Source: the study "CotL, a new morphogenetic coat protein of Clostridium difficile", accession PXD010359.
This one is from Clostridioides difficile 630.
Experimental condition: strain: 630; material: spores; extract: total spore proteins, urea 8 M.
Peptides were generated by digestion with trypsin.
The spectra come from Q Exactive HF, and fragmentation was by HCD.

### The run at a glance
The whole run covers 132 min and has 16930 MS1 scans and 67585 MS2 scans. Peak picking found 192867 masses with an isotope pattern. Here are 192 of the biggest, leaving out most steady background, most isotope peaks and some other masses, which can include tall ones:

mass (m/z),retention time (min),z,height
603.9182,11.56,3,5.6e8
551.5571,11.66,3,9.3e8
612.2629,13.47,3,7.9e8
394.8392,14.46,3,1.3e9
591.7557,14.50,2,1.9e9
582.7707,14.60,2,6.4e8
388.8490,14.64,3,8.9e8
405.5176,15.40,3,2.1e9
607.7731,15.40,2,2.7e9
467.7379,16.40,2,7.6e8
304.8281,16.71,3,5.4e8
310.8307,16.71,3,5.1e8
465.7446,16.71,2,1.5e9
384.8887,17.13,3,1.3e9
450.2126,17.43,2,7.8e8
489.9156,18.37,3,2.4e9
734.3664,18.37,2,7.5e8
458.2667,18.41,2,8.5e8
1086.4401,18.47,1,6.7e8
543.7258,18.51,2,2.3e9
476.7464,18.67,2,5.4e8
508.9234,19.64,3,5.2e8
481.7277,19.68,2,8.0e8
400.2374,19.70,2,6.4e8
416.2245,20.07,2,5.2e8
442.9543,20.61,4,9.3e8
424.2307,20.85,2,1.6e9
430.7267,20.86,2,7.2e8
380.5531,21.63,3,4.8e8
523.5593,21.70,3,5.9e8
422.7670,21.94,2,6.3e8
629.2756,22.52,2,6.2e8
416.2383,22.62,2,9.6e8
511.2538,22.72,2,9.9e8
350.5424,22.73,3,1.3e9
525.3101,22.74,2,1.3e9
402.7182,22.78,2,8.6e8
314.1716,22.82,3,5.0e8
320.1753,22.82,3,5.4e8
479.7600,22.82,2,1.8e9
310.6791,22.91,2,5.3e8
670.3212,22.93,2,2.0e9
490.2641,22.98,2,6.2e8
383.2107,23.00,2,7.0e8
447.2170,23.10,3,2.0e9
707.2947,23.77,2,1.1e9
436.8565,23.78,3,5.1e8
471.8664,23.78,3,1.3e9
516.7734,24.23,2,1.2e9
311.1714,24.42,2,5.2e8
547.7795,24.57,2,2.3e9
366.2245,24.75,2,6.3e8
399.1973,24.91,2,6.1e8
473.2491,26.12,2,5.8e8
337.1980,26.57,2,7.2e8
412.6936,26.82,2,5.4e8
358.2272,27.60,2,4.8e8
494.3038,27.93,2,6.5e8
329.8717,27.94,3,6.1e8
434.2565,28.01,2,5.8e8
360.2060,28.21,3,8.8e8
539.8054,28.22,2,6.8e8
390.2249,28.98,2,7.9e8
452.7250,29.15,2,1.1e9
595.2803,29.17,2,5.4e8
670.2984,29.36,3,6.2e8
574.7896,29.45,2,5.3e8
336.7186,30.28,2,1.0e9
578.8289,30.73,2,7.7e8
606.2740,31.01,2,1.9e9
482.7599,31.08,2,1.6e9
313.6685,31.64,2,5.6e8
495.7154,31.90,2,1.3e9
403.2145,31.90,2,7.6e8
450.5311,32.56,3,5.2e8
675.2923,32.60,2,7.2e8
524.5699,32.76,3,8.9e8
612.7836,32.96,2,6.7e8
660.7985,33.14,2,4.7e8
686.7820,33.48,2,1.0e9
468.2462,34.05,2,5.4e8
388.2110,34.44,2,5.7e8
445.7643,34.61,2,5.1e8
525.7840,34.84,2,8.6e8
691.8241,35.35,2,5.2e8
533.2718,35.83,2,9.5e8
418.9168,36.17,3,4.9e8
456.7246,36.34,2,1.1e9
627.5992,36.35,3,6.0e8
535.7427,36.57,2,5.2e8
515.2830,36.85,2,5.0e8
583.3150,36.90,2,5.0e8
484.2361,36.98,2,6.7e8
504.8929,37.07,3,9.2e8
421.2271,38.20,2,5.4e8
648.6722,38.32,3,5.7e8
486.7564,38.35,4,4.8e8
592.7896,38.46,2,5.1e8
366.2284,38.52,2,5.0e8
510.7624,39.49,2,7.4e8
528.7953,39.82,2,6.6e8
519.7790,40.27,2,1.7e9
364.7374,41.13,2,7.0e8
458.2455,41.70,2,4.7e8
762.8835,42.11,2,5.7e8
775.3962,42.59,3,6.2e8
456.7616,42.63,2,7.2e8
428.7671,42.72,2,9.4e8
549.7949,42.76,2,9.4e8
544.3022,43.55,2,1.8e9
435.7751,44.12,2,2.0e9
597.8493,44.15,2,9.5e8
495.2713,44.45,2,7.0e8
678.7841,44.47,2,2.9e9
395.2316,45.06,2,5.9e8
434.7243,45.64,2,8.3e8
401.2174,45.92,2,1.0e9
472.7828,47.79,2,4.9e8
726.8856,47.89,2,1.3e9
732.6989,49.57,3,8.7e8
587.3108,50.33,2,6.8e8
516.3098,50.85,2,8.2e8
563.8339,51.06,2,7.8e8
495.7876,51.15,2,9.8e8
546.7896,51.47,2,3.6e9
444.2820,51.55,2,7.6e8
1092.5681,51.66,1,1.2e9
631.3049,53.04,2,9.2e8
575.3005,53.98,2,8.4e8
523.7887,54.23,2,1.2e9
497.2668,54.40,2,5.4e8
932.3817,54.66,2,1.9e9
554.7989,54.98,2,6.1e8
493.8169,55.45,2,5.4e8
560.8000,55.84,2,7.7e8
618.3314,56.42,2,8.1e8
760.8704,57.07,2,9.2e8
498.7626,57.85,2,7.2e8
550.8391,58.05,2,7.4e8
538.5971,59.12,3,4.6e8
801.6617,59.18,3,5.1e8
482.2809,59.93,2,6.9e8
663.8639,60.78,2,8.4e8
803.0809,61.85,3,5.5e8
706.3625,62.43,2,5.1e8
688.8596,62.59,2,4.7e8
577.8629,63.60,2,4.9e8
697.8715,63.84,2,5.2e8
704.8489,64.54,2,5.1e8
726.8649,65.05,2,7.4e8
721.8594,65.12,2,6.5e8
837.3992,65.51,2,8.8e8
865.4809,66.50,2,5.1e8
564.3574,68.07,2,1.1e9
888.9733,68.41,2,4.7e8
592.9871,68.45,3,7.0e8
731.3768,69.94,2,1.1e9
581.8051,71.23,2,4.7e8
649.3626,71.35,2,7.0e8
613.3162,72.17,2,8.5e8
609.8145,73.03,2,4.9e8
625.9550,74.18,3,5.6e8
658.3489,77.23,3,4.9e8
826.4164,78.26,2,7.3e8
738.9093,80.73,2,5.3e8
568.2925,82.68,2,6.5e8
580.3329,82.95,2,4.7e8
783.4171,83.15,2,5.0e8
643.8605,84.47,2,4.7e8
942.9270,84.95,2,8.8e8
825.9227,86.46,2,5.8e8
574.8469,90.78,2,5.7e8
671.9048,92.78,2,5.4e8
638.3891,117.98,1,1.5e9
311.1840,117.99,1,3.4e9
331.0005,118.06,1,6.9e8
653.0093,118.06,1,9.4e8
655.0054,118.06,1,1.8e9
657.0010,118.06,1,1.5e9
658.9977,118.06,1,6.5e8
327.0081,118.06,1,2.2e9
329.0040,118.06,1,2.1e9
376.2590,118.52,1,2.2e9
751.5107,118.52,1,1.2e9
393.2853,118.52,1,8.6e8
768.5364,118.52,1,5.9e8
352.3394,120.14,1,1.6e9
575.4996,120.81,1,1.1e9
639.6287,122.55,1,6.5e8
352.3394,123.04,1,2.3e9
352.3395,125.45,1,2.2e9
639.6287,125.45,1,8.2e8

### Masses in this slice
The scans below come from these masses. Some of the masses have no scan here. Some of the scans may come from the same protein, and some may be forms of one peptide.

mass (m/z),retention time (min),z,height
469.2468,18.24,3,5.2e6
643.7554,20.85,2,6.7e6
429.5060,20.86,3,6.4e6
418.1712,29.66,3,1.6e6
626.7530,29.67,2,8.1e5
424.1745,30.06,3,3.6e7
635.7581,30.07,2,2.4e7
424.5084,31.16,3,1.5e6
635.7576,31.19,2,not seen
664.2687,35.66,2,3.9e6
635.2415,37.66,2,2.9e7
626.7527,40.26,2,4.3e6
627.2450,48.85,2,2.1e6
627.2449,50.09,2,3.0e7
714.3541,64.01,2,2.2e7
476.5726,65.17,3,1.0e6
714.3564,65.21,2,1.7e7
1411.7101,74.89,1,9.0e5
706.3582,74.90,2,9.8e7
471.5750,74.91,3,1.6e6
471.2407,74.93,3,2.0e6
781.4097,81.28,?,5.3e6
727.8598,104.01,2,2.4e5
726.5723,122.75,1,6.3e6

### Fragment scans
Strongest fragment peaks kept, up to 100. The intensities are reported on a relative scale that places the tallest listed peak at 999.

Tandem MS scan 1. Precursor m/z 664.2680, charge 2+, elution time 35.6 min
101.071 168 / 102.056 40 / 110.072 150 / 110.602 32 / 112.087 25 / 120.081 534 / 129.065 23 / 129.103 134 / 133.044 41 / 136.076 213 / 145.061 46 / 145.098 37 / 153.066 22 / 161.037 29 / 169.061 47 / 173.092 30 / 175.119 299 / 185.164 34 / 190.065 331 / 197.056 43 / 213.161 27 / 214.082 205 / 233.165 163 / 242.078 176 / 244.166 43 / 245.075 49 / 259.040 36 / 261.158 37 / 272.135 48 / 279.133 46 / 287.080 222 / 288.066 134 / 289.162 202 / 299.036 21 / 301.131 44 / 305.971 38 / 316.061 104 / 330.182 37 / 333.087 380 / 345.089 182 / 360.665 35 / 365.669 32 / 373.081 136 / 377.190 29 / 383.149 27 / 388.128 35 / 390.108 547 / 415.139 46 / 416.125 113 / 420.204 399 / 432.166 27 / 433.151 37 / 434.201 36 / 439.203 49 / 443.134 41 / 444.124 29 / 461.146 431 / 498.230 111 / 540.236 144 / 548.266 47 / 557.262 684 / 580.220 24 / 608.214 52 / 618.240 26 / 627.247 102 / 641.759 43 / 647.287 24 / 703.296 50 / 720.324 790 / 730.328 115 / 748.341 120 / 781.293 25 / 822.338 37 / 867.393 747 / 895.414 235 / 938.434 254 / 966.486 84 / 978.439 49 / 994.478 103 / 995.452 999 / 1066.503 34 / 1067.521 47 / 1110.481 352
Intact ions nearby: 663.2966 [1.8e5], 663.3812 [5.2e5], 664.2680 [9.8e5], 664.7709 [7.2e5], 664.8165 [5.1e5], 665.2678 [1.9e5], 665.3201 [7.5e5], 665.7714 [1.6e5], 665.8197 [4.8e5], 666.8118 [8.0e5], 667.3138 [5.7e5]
Assignment: [Carbamidomethyl]-C[Carbamidomethyl]DGAFYHMNR
Assignment confidence: 75%
Protein: (R)-2-hydroxyisocaproyl-CoA dehydratase alpha subunit (hadB, Q5U924), if the peptide is right
Peak labels:
int. GA-CO: 101.07
imm. H: 110.07
imm. R-NH3: 112.09
imm. F: 120.08
int. GA: 129.07
imm. C(cam): 133.04
imm. Y: 136.08
y1: 175.12
a1: 190.07
y2-NH3: 272.14
y2: 289.16
int. YH: 301.13
b2: 333.09
y5 2+: 360.67
int. HMN: 383.15
b3: 390.11
y3: 420.20
a4: 433.15
y6 2+: 434.20
b4-H2O: 443.13
b4: 461.15
y8 2+: 498.23
y4-NH3: 540.24
y4: 557.26
a5: 580.22
b5: 608.21
y5-NH3: 703.30
y5: 720.32
y6: 867.39
y7: 938.43
y8: 995.45
y9: 1110.48

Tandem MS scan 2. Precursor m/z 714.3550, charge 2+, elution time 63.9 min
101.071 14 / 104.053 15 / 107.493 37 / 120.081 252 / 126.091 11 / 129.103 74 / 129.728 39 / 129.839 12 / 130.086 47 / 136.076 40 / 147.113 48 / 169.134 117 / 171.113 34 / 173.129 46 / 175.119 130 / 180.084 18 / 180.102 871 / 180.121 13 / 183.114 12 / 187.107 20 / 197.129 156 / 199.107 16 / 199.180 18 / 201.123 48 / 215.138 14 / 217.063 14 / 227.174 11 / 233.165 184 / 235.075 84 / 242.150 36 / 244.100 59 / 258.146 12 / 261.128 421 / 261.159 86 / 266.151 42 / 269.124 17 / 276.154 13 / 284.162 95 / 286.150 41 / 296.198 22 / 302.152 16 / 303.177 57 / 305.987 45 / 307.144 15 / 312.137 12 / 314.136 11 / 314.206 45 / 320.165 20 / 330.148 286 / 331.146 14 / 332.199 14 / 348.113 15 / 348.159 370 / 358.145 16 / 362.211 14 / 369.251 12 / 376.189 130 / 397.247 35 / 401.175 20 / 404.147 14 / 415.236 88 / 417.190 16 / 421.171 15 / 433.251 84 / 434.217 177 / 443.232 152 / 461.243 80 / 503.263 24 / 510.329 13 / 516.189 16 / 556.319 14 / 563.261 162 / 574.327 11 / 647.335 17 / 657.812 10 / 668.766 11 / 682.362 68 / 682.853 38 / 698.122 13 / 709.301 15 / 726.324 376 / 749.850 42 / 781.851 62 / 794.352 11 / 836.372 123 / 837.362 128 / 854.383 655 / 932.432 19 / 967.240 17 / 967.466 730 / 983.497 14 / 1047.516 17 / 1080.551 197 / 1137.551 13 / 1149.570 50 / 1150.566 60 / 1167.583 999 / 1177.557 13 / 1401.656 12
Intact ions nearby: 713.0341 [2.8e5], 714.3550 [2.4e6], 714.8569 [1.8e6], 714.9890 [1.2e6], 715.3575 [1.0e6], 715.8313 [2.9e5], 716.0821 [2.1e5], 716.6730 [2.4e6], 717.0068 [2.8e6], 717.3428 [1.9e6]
Assignment: LM[Oxidation]SLIQYEMQR
Assignment confidence: 99%
Protein: (R)-2-hydroxyisocaproyl-CoA dehydratase alpha subunit (hadB, Q5U924)
Peak labels:
imm. Q: 101.07
imm. M: 104.05
imm. Y: 136.08
int. SL-CO: 173.13
y1: 175.12
int. SL-H2O: 183.11
b2-CH4SO: 197.13
int. LI-CO: 199.18
int. SL: 201.12
int. M[Oxidation]S-H2O: 217.06
int. LI: 227.17
int. M[Oxidation]S: 235.08
int. IQ: 242.15
b2: 261.13
b3-CH4SO: 284.16
y2-NH3: 286.15
int. SLI-H2O: 296.20
y2: 303.18
int. SLI: 314.21
a3: 320.17
b3-H2O: 330.15
b3: 348.16
b4-CH4SO: 397.25
y3-NH3: 417.19
int. QYE: 421.17
a4: 433.25
y3: 434.22
b4-H2O: 443.23
b4: 461.24
b5-CH4SO: 510.33
b5-H2O: 556.32
y4: 563.26
b5: 574.33
y10 2+: 657.81
y5-NH3: 709.30
y5: 726.32
y6-H2O: 836.37
y6-NH3: 837.36
y6: 854.38
y7: 967.47
y8: 1080.55
y9-H2O: 1149.57
y9-NH3: 1150.57
y9: 1167.58

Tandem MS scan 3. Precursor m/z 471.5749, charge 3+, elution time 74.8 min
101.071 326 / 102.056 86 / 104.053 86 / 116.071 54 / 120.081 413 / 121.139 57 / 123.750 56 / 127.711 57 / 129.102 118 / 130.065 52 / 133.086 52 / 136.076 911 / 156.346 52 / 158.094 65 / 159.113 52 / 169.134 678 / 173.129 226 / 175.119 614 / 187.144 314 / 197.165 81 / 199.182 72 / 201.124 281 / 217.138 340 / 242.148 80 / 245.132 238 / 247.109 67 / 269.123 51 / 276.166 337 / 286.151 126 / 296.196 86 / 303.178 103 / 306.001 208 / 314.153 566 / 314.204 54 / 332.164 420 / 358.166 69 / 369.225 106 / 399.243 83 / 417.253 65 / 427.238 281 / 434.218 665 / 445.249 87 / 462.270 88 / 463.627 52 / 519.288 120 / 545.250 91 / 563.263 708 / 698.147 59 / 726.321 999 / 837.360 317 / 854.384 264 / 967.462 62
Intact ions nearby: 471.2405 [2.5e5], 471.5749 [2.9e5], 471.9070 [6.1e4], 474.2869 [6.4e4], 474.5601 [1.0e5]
Assignment: LMSLIQYEMQR selected as M+1
Assignment confidence: 99%
Protein: (R)-2-hydroxyisocaproyl-CoA dehydratase alpha subunit (hadB, Q5U924)
Peak labels:
imm. Q: 101.07
imm. E: 102.06
imm. M: 104.05
imm. Y: 136.08
y1-NH3: 158.09
int. SL-CO: 173.13
y1: 175.12
int. SL: 201.12
a2: 217.14
int. IQ: 242.15
b2: 245.13
y2-NH3: 286.15
y2: 303.18
b3-H2O: 314.15
b3: 332.16
a4: 417.25
b4-H2O: 427.24
y3: 434.22
b4: 445.25
y4-H2O: 545.25
y4: 563.26
y5: 726.32
y6-NH3: 837.36
y6: 854.38
y7: 967.46

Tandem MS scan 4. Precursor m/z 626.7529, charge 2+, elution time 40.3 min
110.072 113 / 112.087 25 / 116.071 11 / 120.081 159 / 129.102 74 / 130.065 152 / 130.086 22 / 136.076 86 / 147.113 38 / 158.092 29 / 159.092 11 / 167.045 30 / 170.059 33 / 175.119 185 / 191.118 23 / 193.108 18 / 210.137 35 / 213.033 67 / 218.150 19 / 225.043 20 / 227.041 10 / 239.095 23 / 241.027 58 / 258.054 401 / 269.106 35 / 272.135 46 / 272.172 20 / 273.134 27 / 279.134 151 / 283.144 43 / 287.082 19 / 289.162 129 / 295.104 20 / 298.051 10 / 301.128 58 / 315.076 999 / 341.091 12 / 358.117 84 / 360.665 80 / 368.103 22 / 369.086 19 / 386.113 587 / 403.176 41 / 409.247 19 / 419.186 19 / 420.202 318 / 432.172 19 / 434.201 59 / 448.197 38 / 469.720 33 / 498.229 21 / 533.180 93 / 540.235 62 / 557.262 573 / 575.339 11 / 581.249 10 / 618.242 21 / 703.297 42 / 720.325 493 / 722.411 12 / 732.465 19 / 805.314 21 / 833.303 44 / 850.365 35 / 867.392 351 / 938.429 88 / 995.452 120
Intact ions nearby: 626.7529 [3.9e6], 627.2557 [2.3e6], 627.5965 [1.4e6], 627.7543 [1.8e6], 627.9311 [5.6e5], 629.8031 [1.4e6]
Assignment: C[Carbamidomethyl]D[Dehydrated]GAFYHMNR
Assignment confidence: 90%
Protein: (R)-2-hydroxyisocaproyl-CoA dehydratase alpha subunit (hadB, Q5U924)
Peak labels:
imm. H: 110.07
imm. R-NH3: 112.09
imm. F: 120.08
imm. Y: 136.08
y1-NH3: 158.09
y1: 175.12
b2: 258.05
int. HM: 269.11
y2-NH3: 272.14
int. YH-CO: 273.13
a3: 287.08
y2: 289.16
int. YH: 301.13
b3: 315.08
a4: 358.12
y5 2+: 360.67
b4-H2O: 368.10
b4: 386.11
y3-NH3: 403.18
y3: 420.20
int. YHM: 432.17
y6 2+: 434.20
int. FYH: 448.20
y7 2+: 469.72
y8 2+: 498.23
b5: 533.18
y4-NH3: 540.24
y4: 557.26
p-NH3 2+: 618.24
y5-NH3: 703.30
y5: 720.33
a7: 805.31
b7: 833.30
y6-NH3: 850.37
y6: 867.39
y7: 938.43
y8: 995.45

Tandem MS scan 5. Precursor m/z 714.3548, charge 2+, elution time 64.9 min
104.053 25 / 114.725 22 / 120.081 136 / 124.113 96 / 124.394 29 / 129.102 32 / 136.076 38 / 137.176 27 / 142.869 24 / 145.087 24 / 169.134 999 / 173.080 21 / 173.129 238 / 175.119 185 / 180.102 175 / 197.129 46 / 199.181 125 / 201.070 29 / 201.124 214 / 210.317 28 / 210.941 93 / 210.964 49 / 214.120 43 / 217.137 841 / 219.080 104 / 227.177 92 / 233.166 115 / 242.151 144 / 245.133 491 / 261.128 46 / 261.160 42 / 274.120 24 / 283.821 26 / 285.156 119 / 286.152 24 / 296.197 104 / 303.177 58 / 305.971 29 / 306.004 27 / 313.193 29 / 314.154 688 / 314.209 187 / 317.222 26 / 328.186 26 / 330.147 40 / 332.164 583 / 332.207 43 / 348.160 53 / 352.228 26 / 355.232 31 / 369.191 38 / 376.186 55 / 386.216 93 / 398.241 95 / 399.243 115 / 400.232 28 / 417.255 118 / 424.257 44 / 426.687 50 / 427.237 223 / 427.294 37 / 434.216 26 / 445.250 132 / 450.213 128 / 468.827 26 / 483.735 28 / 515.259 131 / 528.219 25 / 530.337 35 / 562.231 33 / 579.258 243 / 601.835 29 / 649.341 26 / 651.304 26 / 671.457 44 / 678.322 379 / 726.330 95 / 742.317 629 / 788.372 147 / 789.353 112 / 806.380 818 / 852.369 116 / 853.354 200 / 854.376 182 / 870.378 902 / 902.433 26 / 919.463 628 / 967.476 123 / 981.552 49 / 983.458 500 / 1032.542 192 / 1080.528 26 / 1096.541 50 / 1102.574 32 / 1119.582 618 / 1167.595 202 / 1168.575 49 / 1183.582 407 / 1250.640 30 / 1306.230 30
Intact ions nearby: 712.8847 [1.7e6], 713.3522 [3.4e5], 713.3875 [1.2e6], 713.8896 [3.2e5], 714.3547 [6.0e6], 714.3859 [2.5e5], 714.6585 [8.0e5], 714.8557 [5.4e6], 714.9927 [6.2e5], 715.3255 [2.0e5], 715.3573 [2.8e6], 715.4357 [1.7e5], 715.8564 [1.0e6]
Assignment: LMSLIQYEM[Oxidation]QR
Assignment confidence: 99%
Protein: (R)-2-hydroxyisocaproyl-CoA dehydratase alpha subunit (hadB, Q5U924)
Peak labels:
imm. M: 104.05
imm. Y: 136.08
int. SL-CO: 173.13
y1: 175.12
int. LI-CO: 199.18
int. MS-H2O: 201.07
int. SL: 201.12
a2: 217.14
int. MS: 219.08
int. LI: 227.18
int. IQ: 242.15
b2: 245.13
y2-NH3: 286.15
int. SLI-H2O: 296.20
y2: 303.18
b3-H2O: 314.15
int. SLI: 314.21
b3: 332.16
int. LIQ: 355.23
y3-CH4SO: 386.22
a4: 417.26
y6-H2O 2+: 426.69
b4-H2O: 427.24
b4: 445.25
y3: 450.21
y4-CH4SO: 515.26
y4-NH3: 562.23
y4: 579.26
y5-CH4SO: 678.32
y5: 742.32
y6-CH4SO: 806.38
y6-H2O: 852.37
y6-NH3: 853.35
y6: 870.38
y7-CH4SO: 919.46
y7: 983.46
y8-CH4SO: 1032.54
y8: 1096.54
y9-CH4SO: 1119.58
y9: 1183.58

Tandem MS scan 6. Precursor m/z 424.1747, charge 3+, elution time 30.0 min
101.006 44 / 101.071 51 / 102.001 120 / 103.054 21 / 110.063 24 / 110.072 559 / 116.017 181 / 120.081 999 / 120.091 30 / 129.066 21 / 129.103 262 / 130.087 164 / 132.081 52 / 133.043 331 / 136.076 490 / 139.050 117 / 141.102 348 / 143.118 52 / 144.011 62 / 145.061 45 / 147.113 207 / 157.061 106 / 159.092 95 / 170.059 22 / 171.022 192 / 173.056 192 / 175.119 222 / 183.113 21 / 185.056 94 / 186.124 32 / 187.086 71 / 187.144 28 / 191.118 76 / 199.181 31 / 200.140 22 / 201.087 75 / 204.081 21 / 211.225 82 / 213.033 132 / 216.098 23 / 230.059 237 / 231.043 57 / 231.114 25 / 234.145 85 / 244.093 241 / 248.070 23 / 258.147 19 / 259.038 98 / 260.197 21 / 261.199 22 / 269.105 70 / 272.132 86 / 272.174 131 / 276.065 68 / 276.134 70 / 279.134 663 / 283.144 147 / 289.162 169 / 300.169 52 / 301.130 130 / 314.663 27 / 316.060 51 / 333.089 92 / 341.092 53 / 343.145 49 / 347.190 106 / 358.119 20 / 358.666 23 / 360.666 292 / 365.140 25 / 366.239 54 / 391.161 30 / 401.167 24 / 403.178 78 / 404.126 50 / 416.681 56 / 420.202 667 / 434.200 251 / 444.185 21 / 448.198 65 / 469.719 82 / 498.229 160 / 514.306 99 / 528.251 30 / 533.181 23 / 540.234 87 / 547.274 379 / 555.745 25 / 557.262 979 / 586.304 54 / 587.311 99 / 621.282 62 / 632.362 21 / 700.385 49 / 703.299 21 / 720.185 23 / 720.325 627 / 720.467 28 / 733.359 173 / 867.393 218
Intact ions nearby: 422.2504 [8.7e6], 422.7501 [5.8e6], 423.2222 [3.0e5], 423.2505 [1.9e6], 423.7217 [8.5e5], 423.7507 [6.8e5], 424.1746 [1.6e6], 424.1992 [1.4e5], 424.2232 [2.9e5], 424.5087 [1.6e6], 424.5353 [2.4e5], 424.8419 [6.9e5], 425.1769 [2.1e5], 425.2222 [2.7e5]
Relative to scan 4, this peptide measures about 18.01 Da heavier. Shared peaks include that scan's y3, y4, y5, y5 2+, y6, y6 2+, y7 2+ and y8 2+. Shifted by that mass: that scan's b2 to 276.07, b3 to 333.09, b4 to 404.13.
Assignment: C[Carbamidomethyl]DGAFYHMNR
Assignment confidence: 99%
Protein: (R)-2-hydroxyisocaproyl-CoA dehydratase alpha subunit (hadB, Q5U924)
Peak labels:
int. GA-CO: 101.07
imm. H: 110.07
imm. F: 120.08
int. GA: 129.07
a1: 133.04
imm. Y: 136.08
int. DG-CO: 145.06
int. DG: 173.06
y1: 175.12
int. DGA: 244.09
a2: 248.07
int. HM: 269.11
y2-NH3: 272.13
b2: 276.07
int. GAF: 276.13
y4 2+: 279.13
y2: 289.16
int. YH: 301.13
b3: 333.09
y5 2+: 360.67
int. DGAF: 391.16
y3-NH3: 403.18
b4: 404.13
y3: 420.20
y6 2+: 434.20
int. FYH: 448.20
y7 2+: 469.72
y8 2+: 498.23
b5-H2O: 533.18
y4-NH3: 540.23
y9 2+: 555.75
y4: 557.26
y5-NH3: 703.30
y5: 720.33
y6: 867.39

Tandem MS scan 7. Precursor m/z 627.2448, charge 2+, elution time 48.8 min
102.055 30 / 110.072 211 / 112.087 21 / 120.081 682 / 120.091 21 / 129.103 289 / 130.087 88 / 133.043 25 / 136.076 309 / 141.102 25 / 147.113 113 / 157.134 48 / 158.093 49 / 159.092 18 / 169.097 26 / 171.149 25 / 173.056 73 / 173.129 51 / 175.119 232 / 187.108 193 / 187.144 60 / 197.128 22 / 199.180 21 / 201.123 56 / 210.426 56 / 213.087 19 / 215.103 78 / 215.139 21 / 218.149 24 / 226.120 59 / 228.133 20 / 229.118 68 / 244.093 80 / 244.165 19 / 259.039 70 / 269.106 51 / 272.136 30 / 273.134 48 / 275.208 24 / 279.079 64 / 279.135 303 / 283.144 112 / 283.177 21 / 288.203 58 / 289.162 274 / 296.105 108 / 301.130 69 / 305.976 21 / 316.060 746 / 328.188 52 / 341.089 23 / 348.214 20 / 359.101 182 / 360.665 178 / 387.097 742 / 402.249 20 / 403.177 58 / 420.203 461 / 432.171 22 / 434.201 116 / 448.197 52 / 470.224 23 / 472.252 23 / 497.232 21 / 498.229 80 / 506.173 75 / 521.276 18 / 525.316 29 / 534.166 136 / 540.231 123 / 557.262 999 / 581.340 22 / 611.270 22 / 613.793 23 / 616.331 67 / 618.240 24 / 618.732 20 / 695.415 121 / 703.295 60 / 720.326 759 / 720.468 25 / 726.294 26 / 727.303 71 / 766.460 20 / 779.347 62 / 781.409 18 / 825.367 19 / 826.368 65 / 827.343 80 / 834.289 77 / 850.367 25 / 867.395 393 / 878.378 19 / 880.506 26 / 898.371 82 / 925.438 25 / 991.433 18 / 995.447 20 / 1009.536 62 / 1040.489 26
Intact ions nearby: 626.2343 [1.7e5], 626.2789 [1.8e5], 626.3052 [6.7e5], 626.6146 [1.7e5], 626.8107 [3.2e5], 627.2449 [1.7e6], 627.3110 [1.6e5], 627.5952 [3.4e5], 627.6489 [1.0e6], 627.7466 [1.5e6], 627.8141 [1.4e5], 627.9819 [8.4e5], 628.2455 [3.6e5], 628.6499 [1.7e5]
Against scan 6, this peptide measures about 17.03 Da lighter. Shared peaks include scan 6's y2, y3, y4, y5, y5 2+, y6, y6 2+ and y8 2+. Moved by the same mass: that scan's b2 to 259.04, b3 to 316.06, b4 to 387.10.
Assignment: C[Pyro-carbamidomethyl]DGAFYHMNR
Assignment confidence: 75%
Protein: (R)-2-hydroxyisocaproyl-CoA dehydratase alpha subunit (hadB, Q5U924), if the peptide is right
Peak labels:
imm. H: 110.07
imm. R-NH3: 112.09
imm. F: 120.08
imm. Y: 136.08
y1-NH3: 158.09
int. DG: 173.06
y1: 175.12
int. DGA: 244.09
b2: 259.04
int. HM: 269.11
y2-NH3: 272.14
int. YH-CO: 273.13
y2: 289.16
int. YH: 301.13
b3: 316.06
a4: 359.10
y5 2+: 360.67
b4: 387.10
y3-NH3: 403.18
y3: 420.20
int. YHM: 432.17
y6 2+: 434.20
int. FYH: 448.20
y8 2+: 498.23
a5: 506.17
b5: 534.17
y4-NH3: 540.23
y4: 557.26
p-H2O 2+: 618.24
p-NH3 2+: 618.73
y5-NH3: 703.30
y5: 720.33
b7: 834.29
y6-NH3: 850.37
y6: 867.40
y8: 995.45

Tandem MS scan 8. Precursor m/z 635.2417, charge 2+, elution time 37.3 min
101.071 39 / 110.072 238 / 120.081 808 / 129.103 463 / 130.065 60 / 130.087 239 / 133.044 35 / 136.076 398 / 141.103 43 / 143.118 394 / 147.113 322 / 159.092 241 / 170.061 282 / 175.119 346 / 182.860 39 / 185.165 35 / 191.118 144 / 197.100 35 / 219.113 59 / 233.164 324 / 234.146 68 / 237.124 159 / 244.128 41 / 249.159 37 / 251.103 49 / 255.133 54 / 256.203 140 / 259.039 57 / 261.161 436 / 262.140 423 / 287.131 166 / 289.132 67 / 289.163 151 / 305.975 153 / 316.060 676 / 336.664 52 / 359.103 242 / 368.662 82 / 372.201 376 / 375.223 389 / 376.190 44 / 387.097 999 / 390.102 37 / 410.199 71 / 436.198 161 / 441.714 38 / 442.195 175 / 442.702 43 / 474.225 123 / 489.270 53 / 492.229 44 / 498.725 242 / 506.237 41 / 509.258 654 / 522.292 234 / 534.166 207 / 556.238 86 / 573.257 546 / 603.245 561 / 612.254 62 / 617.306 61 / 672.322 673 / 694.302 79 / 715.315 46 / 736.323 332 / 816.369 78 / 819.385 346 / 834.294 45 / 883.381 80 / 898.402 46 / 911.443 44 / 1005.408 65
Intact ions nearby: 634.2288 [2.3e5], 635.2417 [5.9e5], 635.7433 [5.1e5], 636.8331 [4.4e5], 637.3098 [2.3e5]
Assignment: C[Pyro-carbamidomethyl]DGAFYHM[Oxidation]NR
Assignment confidence: 75%
Protein: (R)-2-hydroxyisocaproyl-CoA dehydratase alpha subunit (hadB, Q5U924), if the peptide is right
Peak labels:
imm. H: 110.07
imm. F: 120.08
imm. Y: 136.08
y1: 175.12
b2: 259.04
y2: 289.16
b3: 316.06
y5-CH4SO 2+: 336.66
a4: 359.10
y5 2+: 368.66
y3-CH4SO: 372.20
b4: 387.10
y6-CH4SO 2+: 410.20
y3: 436.20
y6 2+: 442.20
y4-CH4SO: 509.26
b5: 534.17
y4-NH3: 556.24
y4: 573.26
p-CH4SO 2+: 603.25
y5-CH4SO: 672.32
y5: 736.32
y6-CH4SO: 819.39
b7: 834.29
y6: 883.38

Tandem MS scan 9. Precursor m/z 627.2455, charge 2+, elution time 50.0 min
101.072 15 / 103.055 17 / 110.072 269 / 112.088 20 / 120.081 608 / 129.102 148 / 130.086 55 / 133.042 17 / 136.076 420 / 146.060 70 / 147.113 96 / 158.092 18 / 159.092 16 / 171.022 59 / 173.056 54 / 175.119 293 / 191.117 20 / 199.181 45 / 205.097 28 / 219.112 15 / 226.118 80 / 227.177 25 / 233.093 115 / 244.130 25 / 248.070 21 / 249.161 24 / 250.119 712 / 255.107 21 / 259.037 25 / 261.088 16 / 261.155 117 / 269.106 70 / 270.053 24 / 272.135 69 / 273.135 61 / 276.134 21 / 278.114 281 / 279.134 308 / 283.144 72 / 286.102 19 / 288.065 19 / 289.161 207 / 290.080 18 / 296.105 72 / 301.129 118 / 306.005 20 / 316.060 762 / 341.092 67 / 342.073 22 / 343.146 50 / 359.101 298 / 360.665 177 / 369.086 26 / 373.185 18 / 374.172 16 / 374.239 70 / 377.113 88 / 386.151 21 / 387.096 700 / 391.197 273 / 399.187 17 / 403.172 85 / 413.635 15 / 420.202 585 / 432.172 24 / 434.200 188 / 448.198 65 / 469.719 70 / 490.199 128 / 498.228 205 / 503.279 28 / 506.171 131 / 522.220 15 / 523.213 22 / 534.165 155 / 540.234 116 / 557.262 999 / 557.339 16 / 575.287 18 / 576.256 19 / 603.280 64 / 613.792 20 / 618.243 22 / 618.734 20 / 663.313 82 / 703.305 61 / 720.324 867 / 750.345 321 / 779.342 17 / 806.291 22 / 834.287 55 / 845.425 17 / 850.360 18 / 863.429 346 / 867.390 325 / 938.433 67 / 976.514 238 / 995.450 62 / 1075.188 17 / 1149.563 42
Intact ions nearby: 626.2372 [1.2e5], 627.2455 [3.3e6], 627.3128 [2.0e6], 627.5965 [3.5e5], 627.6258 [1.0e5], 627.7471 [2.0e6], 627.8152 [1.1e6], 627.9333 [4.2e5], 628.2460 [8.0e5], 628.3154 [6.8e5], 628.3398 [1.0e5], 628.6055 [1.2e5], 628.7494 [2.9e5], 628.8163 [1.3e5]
Against scan 6, this peptide measures about 17.03 Da lighter. Recurring here: scan 6's y3, y4, y5, y5 2+, y6, y6 2+, y7 2+ and y8 2+. Shifted by that mass: scan 6's b2 to 259.04, b3 to 316.06, b4 to 387.10.
Assignment: C[Pyro-carbamidomethyl]DGAFYHMNR
Assignment confidence: 75%
Protein: (R)-2-hydroxyisocaproyl-CoA dehydratase alpha subunit (hadB, Q5U924), if the peptide is right
Peak labels:
imm. H: 110.07
imm. R-NH3: 112.09
imm. F: 120.08
imm. Y: 136.08
y1-NH3: 158.09
int. DG: 173.06
y1: 175.12
int. AF-CO: 191.12
int. AF: 219.11
b2: 259.04
int. HM: 269.11
y2-NH3: 272.14
int. YH-CO: 273.14
int. GAF: 276.13
a3: 288.07
y2: 289.16
int. YH: 301.13
b3: 316.06
a4: 359.10
y5 2+: 360.67
b4-H2O: 369.09
b4: 387.10
y3-NH3: 403.17
y3: 420.20
int. YHM: 432.17
y6 2+: 434.20
int. FYH: 448.20
y7 2+: 469.72
y8 2+: 498.23
a5: 506.17
b5: 534.17
y4-NH3: 540.23
y4: 557.26
p-H2O 2+: 618.24
p-NH3 2+: 618.73
y5: 720.32
a7: 806.29
b7: 834.29
y6-NH3: 850.36
y6: 867.39
y7: 938.43
y8: 995.45

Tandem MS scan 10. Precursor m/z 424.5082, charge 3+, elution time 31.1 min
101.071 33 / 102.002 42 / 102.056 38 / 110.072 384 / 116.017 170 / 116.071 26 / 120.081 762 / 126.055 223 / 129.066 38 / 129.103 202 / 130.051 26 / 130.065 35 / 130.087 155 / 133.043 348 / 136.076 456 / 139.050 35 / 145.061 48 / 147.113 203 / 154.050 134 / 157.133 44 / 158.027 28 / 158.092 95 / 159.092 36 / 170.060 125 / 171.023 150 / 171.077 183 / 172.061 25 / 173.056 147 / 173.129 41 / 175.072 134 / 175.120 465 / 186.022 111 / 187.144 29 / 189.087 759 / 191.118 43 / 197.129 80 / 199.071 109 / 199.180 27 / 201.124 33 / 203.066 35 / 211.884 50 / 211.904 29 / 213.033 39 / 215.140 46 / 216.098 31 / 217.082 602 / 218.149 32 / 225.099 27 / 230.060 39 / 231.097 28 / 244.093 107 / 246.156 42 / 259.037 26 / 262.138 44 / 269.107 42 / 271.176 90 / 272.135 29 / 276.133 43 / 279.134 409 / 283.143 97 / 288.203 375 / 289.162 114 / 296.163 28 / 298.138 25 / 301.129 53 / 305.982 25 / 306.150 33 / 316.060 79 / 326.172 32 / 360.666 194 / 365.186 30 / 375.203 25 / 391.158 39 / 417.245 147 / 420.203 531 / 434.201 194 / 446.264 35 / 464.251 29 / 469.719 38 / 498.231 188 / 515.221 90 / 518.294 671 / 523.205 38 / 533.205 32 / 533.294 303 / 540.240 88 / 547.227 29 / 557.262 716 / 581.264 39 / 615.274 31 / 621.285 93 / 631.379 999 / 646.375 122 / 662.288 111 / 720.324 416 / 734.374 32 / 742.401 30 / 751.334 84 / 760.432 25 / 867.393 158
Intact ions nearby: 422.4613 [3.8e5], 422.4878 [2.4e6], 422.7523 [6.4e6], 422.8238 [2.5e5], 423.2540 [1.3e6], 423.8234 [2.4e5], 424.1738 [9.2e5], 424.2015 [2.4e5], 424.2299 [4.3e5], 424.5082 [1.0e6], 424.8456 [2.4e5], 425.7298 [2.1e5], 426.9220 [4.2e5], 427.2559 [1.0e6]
Assignment: C[Carbamidomethyl]DGAFYHMNR selected as M+1
Assignment confidence: 99%
Protein: (R)-2-hydroxyisocaproyl-CoA dehydratase alpha subunit (hadB, Q5U924)
Peak labels:
imm. H: 110.07
imm. F: 120.08
a1: 133.04
imm. Y: 136.08
y1-NH3: 158.09
y1: 175.12
int. DGA: 244.09
y2-NH3: 272.14
int. GAF: 276.13
y4 2+: 279.13
y2: 289.16
y5 2+: 360.67
int. DGAF: 391.16
y3: 420.20
y6 2+: 434.20
y7 2+: 469.72
y8 2+: 498.23
y4-NH3: 540.24
y9-NH3 2+: 547.23
y4: 557.26
y5: 720.32
y6: 867.39

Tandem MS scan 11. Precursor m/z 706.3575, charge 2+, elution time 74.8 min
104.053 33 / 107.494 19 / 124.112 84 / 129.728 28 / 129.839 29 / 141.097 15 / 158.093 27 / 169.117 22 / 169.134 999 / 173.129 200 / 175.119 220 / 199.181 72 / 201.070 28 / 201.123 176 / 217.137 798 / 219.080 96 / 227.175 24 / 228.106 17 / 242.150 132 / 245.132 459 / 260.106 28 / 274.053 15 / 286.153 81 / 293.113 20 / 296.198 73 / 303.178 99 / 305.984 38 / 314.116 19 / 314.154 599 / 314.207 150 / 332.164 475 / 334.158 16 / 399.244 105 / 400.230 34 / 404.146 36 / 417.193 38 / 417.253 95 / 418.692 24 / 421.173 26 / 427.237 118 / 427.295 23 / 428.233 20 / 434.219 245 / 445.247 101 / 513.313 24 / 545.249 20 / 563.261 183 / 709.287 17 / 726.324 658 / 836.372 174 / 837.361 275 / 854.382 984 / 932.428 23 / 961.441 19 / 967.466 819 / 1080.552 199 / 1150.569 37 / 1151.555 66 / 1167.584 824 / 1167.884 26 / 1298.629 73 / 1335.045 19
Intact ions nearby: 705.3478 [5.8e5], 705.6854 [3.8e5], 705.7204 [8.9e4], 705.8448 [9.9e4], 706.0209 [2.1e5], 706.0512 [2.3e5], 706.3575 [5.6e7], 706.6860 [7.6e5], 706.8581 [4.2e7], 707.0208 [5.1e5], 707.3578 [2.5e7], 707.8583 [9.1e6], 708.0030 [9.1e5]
Against scan 5, this peptide measures about 15.99 Da lighter. Recurring here: scan 5's b2, b3, b4, y1 and y2. Moved by the same mass: scan 5's y3 to 434.22, y4 to 563.26, y5 to 726.32, y6 to 854.38, y7 to 967.47.
Assignment: LMSLIQYEMQR
Assignment confidence: 99%
Protein: (R)-2-hydroxyisocaproyl-CoA dehydratase alpha subunit (hadB, Q5U924)
Peak labels:
imm. M: 104.05
y1-NH3: 158.09
int. SL-CO: 173.13
y1: 175.12
int. LI-CO: 199.18
int. MS-H2O: 201.07
int. SL: 201.12
a2: 217.14
int. MS: 219.08
int. LI: 227.18
int. IQ: 242.15
b2: 245.13
int. MQ: 260.11
y2-NH3: 286.15
int. YE: 293.11
int. SLI-H2O: 296.20
y2: 303.18
b3-H2O: 314.15
int. SLI: 314.21
b3: 332.16
y3-NH3: 417.19
a4: 417.25
y6-H2O 2+: 418.69
int. QYE: 421.17
b4-H2O: 427.24
y3: 434.22
b4: 445.25
y4-H2O: 545.25
y4: 563.26
y5: 726.32
y6-H2O: 836.37
y6-NH3: 837.36
y6: 854.38
y7: 967.47
y8: 1080.55
y9: 1167.58
y10: 1298.63

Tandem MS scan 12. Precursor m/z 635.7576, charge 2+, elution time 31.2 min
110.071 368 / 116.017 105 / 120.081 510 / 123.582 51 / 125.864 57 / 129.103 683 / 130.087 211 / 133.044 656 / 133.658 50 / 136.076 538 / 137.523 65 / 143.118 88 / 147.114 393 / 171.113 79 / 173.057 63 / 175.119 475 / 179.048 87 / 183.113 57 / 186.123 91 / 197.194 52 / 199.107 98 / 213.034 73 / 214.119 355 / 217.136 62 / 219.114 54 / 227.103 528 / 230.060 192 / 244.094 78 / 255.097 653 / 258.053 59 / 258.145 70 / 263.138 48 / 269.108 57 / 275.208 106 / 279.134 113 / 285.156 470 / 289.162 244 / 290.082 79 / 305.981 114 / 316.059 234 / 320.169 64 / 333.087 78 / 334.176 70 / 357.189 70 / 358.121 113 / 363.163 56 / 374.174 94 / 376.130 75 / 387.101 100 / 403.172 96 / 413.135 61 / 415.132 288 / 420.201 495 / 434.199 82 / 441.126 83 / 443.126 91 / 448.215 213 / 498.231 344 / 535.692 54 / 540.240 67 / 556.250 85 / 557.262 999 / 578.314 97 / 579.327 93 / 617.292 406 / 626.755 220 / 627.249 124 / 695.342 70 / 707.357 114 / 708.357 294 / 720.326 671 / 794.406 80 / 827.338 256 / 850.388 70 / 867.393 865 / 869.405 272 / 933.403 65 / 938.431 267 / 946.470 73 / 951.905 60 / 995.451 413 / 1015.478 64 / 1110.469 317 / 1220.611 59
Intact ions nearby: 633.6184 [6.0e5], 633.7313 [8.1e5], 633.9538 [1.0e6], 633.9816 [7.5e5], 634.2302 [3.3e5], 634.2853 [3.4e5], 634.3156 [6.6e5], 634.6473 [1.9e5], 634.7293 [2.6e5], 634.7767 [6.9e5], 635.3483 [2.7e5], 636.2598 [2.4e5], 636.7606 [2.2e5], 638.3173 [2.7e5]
The same neutral mass as scan 6, at another charge. The peaks in common include that scan's y1, y2, y3, y4, y5, y6, y6 2+ and y8 2+.
Assignment: C[Carbamidomethyl]DGAFYHMNR
Assignment confidence: 99%
Protein: (R)-2-hydroxyisocaproyl-CoA dehydratase alpha subunit (hadB, Q5U924)
Peak labels:
imm. H: 110.07
imm. F: 120.08
a1: 133.04
imm. Y: 136.08
int. DG: 173.06
y1: 175.12
int. AF: 219.11
int. DGA: 244.09
b2-H2O: 258.05
int. HM: 269.11
y2: 289.16
b3: 333.09
y3-NH3: 403.17
y3: 420.20
y6 2+: 434.20
y8 2+: 498.23
y4-NH3: 540.24
y4: 557.26
p-H2O 2+: 626.76
p-NH3 2+: 627.25
y5: 720.33
y6: 867.39
y7: 938.43
y8: 995.45
y9: 1110.47

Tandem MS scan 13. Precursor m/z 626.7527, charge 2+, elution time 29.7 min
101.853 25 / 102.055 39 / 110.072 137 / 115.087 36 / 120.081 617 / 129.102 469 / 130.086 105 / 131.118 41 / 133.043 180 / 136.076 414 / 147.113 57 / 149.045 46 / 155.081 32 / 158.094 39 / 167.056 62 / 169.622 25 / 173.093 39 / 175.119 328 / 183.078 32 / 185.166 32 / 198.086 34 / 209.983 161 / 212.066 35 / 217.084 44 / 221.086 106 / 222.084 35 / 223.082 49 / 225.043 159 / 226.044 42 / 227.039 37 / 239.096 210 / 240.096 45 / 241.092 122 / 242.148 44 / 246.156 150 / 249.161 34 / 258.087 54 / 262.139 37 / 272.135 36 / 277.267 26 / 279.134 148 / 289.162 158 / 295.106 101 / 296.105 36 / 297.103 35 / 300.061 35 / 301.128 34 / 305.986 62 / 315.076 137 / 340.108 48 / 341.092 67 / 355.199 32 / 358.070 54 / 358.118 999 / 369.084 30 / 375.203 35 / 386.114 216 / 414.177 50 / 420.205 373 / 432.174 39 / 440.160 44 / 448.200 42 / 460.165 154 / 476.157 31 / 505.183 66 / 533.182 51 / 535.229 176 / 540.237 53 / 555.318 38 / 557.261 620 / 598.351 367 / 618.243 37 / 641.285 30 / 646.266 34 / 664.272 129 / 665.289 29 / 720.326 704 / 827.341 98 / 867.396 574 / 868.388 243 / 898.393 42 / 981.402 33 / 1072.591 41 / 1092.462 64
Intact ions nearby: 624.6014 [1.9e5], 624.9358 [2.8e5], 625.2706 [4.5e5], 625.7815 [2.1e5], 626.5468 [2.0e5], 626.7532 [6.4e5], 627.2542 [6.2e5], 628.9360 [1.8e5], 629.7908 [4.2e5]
Same precursor as scan 4, but 11 min earlier. The peaks in common include scan 4's b4, b5, y1, y2, y3, y4, y5 and y6.
Assignment: C[Carbamidomethyl]D[Dehydrated]GAFYHMNR
Assignment confidence: 85%
Protein: (R)-2-hydroxyisocaproyl-CoA dehydratase alpha subunit (hadB, Q5U924)
Peak labels:
imm. H: 110.07
imm. F: 120.08
a1: 133.04
imm. Y: 136.08
y1-NH3: 158.09
y1: 175.12
y2-NH3: 272.14
y2: 289.16
int. YH: 301.13
b3: 315.08
a4: 358.12
b4: 386.11
y3: 420.21
int. FYH: 448.20
b5: 533.18
y4-NH3: 540.24
y4: 557.26
p-NH3 2+: 618.24
y5: 720.33
y6: 867.40
y9: 1092.46

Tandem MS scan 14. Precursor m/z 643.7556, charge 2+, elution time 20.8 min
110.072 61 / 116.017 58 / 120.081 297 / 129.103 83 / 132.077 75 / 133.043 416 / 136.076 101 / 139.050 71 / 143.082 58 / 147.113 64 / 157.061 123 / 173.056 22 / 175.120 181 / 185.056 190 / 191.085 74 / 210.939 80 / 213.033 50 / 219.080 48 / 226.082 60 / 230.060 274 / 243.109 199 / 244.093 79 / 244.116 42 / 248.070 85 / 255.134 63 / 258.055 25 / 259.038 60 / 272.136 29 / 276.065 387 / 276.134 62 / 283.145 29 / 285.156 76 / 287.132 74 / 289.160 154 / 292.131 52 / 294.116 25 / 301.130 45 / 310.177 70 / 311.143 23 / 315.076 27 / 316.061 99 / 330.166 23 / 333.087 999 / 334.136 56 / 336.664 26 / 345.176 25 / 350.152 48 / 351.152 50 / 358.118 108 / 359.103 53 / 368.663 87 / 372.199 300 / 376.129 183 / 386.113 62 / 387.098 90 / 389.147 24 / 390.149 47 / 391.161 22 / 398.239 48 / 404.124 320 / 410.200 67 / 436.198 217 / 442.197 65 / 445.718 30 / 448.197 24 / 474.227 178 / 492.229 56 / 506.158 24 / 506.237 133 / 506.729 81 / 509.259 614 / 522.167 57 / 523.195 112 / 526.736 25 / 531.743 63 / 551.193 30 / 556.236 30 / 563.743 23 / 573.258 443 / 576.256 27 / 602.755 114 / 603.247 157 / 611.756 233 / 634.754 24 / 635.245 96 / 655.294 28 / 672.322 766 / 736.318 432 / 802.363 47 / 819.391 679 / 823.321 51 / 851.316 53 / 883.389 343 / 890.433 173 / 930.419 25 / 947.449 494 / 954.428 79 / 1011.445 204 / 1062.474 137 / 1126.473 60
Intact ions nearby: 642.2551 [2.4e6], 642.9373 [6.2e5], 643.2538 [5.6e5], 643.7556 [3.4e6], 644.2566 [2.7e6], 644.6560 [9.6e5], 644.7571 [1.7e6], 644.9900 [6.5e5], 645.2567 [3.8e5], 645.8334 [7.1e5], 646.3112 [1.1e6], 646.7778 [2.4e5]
Compared with scan 6, the neutral mass is about 15.99 Da heavier. The peaks in common include that scan's b2, b3, b4, y1 and y2. Shifted by that mass, divided by the ion's charge: that scan's y3 to 436.20, y4 to 573.26, y5 to 736.32, y5 2+ to 368.66, y6 to 883.39.
Assignment: C[Carbamidomethyl]DGAFYHM[Oxidation]NR
Assignment confidence: 99%
Protein: (R)-2-hydroxyisocaproyl-CoA dehydratase alpha subunit (hadB, Q5U924)
Peak labels:
imm. H: 110.07
imm. F: 120.08
a1: 133.04
imm. Y: 136.08
int. DG: 173.06
y1: 175.12
int. DGA: 244.09
a2: 248.07
b2-H2O: 258.06
y2-NH3: 272.14
b2: 276.07
int. GAF: 276.13
y2: 289.16
int. YH: 301.13
b3-H2O: 315.08
b3: 333.09
y5-CH4SO 2+: 336.66
y5 2+: 368.66
y3-CH4SO: 372.20
a4: 376.13
b4-H2O: 386.11
int. DGAF: 391.16
b4: 404.12
y6-CH4SO 2+: 410.20
y3: 436.20
y6 2+: 442.20
int. FYH: 448.20
y4-CH4SO: 509.26
a5: 523.20
y9-CH4SO 2+: 531.74
b5: 551.19
y4-NH3: 556.24
y9 2+: 563.74
y4: 573.26
p-CH4SO 2+: 611.76
p-H2O 2+: 634.75
p-NH3 2+: 635.25
y5-CH4SO: 672.32
y5: 736.32
y6-CH4SO: 819.39
a7: 823.32
b7: 851.32
y6: 883.39
y7-CH4SO: 890.43
y8-CH4SO: 947.45
y7: 954.43
y8: 1011.45
y9-CH4SO: 1062.47
y9: 1126.47

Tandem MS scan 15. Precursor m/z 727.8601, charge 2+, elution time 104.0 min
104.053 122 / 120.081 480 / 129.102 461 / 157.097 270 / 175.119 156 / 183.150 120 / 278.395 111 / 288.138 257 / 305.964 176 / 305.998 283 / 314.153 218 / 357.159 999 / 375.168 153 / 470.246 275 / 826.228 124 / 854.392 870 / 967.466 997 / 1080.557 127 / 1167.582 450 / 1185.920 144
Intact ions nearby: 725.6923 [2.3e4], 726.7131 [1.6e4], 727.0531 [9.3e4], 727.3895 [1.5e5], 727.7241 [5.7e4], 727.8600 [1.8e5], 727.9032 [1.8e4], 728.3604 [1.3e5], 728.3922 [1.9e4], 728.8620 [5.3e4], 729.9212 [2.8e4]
Compared with scan 11, the neutral mass is about 43.01 Da heavier. Recurring here: that scan's y1, y7, y8 and y9. Moved by the same mass: scan 11's b2 to 288.14, b3 to 375.17.
Assignment: [Carbamyl]-LMSLIQYEMQR
Assignment confidence: 85%
Protein: (R)-2-hydroxyisocaproyl-CoA dehydratase alpha subunit (hadB, Q5U924)
Peak labels:
imm. M: 104.05
a1: 129.10
b1: 157.10
y1: 175.12
b2: 288.14
b3-H2O: 357.16
b3: 375.17
b4-H2O: 470.25
y7: 967.47
y8: 1080.56
y9: 1167.58

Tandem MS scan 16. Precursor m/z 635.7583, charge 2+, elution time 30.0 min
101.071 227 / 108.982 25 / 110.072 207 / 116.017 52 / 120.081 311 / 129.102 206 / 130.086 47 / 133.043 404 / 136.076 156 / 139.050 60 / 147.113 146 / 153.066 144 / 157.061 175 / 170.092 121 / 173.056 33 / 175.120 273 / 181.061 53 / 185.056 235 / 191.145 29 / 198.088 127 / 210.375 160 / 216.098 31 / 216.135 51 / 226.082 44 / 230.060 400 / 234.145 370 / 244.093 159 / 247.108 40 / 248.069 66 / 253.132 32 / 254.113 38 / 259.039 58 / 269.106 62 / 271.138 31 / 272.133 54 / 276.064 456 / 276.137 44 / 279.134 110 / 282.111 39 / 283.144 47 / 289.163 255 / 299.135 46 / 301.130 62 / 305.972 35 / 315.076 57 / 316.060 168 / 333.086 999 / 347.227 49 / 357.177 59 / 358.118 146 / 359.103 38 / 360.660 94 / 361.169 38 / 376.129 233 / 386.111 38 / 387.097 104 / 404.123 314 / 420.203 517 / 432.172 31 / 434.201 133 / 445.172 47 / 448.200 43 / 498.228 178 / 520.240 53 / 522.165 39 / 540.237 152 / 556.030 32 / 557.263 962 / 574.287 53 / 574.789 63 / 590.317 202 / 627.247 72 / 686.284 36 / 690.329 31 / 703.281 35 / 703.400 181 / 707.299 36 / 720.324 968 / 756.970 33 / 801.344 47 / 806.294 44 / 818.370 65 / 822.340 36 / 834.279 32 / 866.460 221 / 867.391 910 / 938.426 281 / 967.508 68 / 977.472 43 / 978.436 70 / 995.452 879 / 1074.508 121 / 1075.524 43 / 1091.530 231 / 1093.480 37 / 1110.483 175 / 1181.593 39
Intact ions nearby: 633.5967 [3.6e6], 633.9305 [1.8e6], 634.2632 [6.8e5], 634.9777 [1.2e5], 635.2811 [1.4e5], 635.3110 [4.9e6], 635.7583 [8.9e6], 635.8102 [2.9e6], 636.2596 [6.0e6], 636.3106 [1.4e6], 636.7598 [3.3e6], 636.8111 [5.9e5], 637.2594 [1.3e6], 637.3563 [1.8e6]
The same neutral mass as scan 6, in a different charge state and at about the same time. The peaks in common include that scan's y2, y3, y4, y5, y5 2+, y6, y6 2+ and y8 2+.
Assignment: C[Carbamidomethyl]DGAFYHMNR
Assignment confidence: 99%
Protein: (R)-2-hydroxyisocaproyl-CoA dehydratase alpha subunit (hadB, Q5U924)
Peak labels:
imm. H: 110.07
imm. F: 120.08
a1: 133.04
imm. Y: 136.08
int. DG: 173.06
y1: 175.12
int. DGA: 244.09
a2: 248.07
int. HM: 269.11
y2-NH3: 272.13
b2: 276.06
int. GAF: 276.14
y2: 289.16
int. YH: 301.13
b3-H2O: 315.08
b3: 333.09
y5 2+: 360.66
a4: 376.13
b4-H2O: 386.11
b4: 404.12
y3: 420.20
int. YHM: 432.17
y6 2+: 434.20
int. FYH: 448.20
y8 2+: 498.23
y4-NH3: 540.24
y4: 557.26
p-NH3 2+: 627.25
y5: 720.32
y6: 867.39
y7: 938.43
y8-NH3: 978.44
y8: 995.45
y9: 1110.48

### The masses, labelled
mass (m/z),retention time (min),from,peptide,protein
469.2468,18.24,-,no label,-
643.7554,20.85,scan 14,C[Carbamidomethyl]DGAFYHM[Oxidation]NR,hadB
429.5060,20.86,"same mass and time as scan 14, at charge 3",C[Carbamidomethyl]DGAFYHM[Oxidation]NR,hadB
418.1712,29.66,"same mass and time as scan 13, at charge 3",C[Carbamidomethyl]D[Dehydrated]GAFYHMNR,hadB
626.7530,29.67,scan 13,C[Carbamidomethyl]D[Dehydrated]GAFYHMNR,hadB
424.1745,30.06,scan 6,C[Carbamidomethyl]DGAFYHMNR,hadB
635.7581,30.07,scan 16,C[Carbamidomethyl]DGAFYHMNR,hadB
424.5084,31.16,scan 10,C[Carbamidomethyl]DGAFYHMNR selected as M+1,hadB
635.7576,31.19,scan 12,C[Carbamidomethyl]DGAFYHMNR,hadB
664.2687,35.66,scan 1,[Carbamidomethyl]-C[Carbamidomethyl]DGAFYHMNR (uncertain),"hadB, if the peptide is right"
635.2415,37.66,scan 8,C[Pyro-carbamidomethyl]DGAFYHM[Oxidation]NR (uncertain),"hadB, if the peptide is right"
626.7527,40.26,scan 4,C[Carbamidomethyl]D[Dehydrated]GAFYHMNR,hadB
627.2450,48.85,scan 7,C[Pyro-carbamidomethyl]DGAFYHMNR (uncertain),"hadB, if the peptide is right"
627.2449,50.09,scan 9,C[Pyro-carbamidomethyl]DGAFYHMNR (uncertain),"hadB, if the peptide is right"
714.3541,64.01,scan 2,LM[Oxidation]SLIQYEMQR,hadB
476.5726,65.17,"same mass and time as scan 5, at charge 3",LMSLIQYEM[Oxidation]QR,hadB
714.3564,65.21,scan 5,LMSLIQYEM[Oxidation]QR,hadB
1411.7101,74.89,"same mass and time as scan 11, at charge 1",LMSLIQYEMQR,hadB
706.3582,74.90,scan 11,LMSLIQYEMQR,hadB
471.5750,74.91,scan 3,LMSLIQYEMQR selected as M+1,hadB
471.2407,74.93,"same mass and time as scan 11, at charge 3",LMSLIQYEMQR,hadB
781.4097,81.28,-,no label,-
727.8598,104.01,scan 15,[Carbamyl]-LMSLIQYEMQR,hadB
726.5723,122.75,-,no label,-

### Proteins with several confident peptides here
- Scans 2, 3, 4, 5, 6, 10, 11, 12, 13, 14, 15 and 16: 2 peptides of (R)-2-hydroxyisocaproyl-CoA dehydratase alpha subunit (hadB, Q5U924). These scans cover residues 335-344 and 348-358 of its 408 residues. Scans 1, 7, 8 and 9 may belong here too.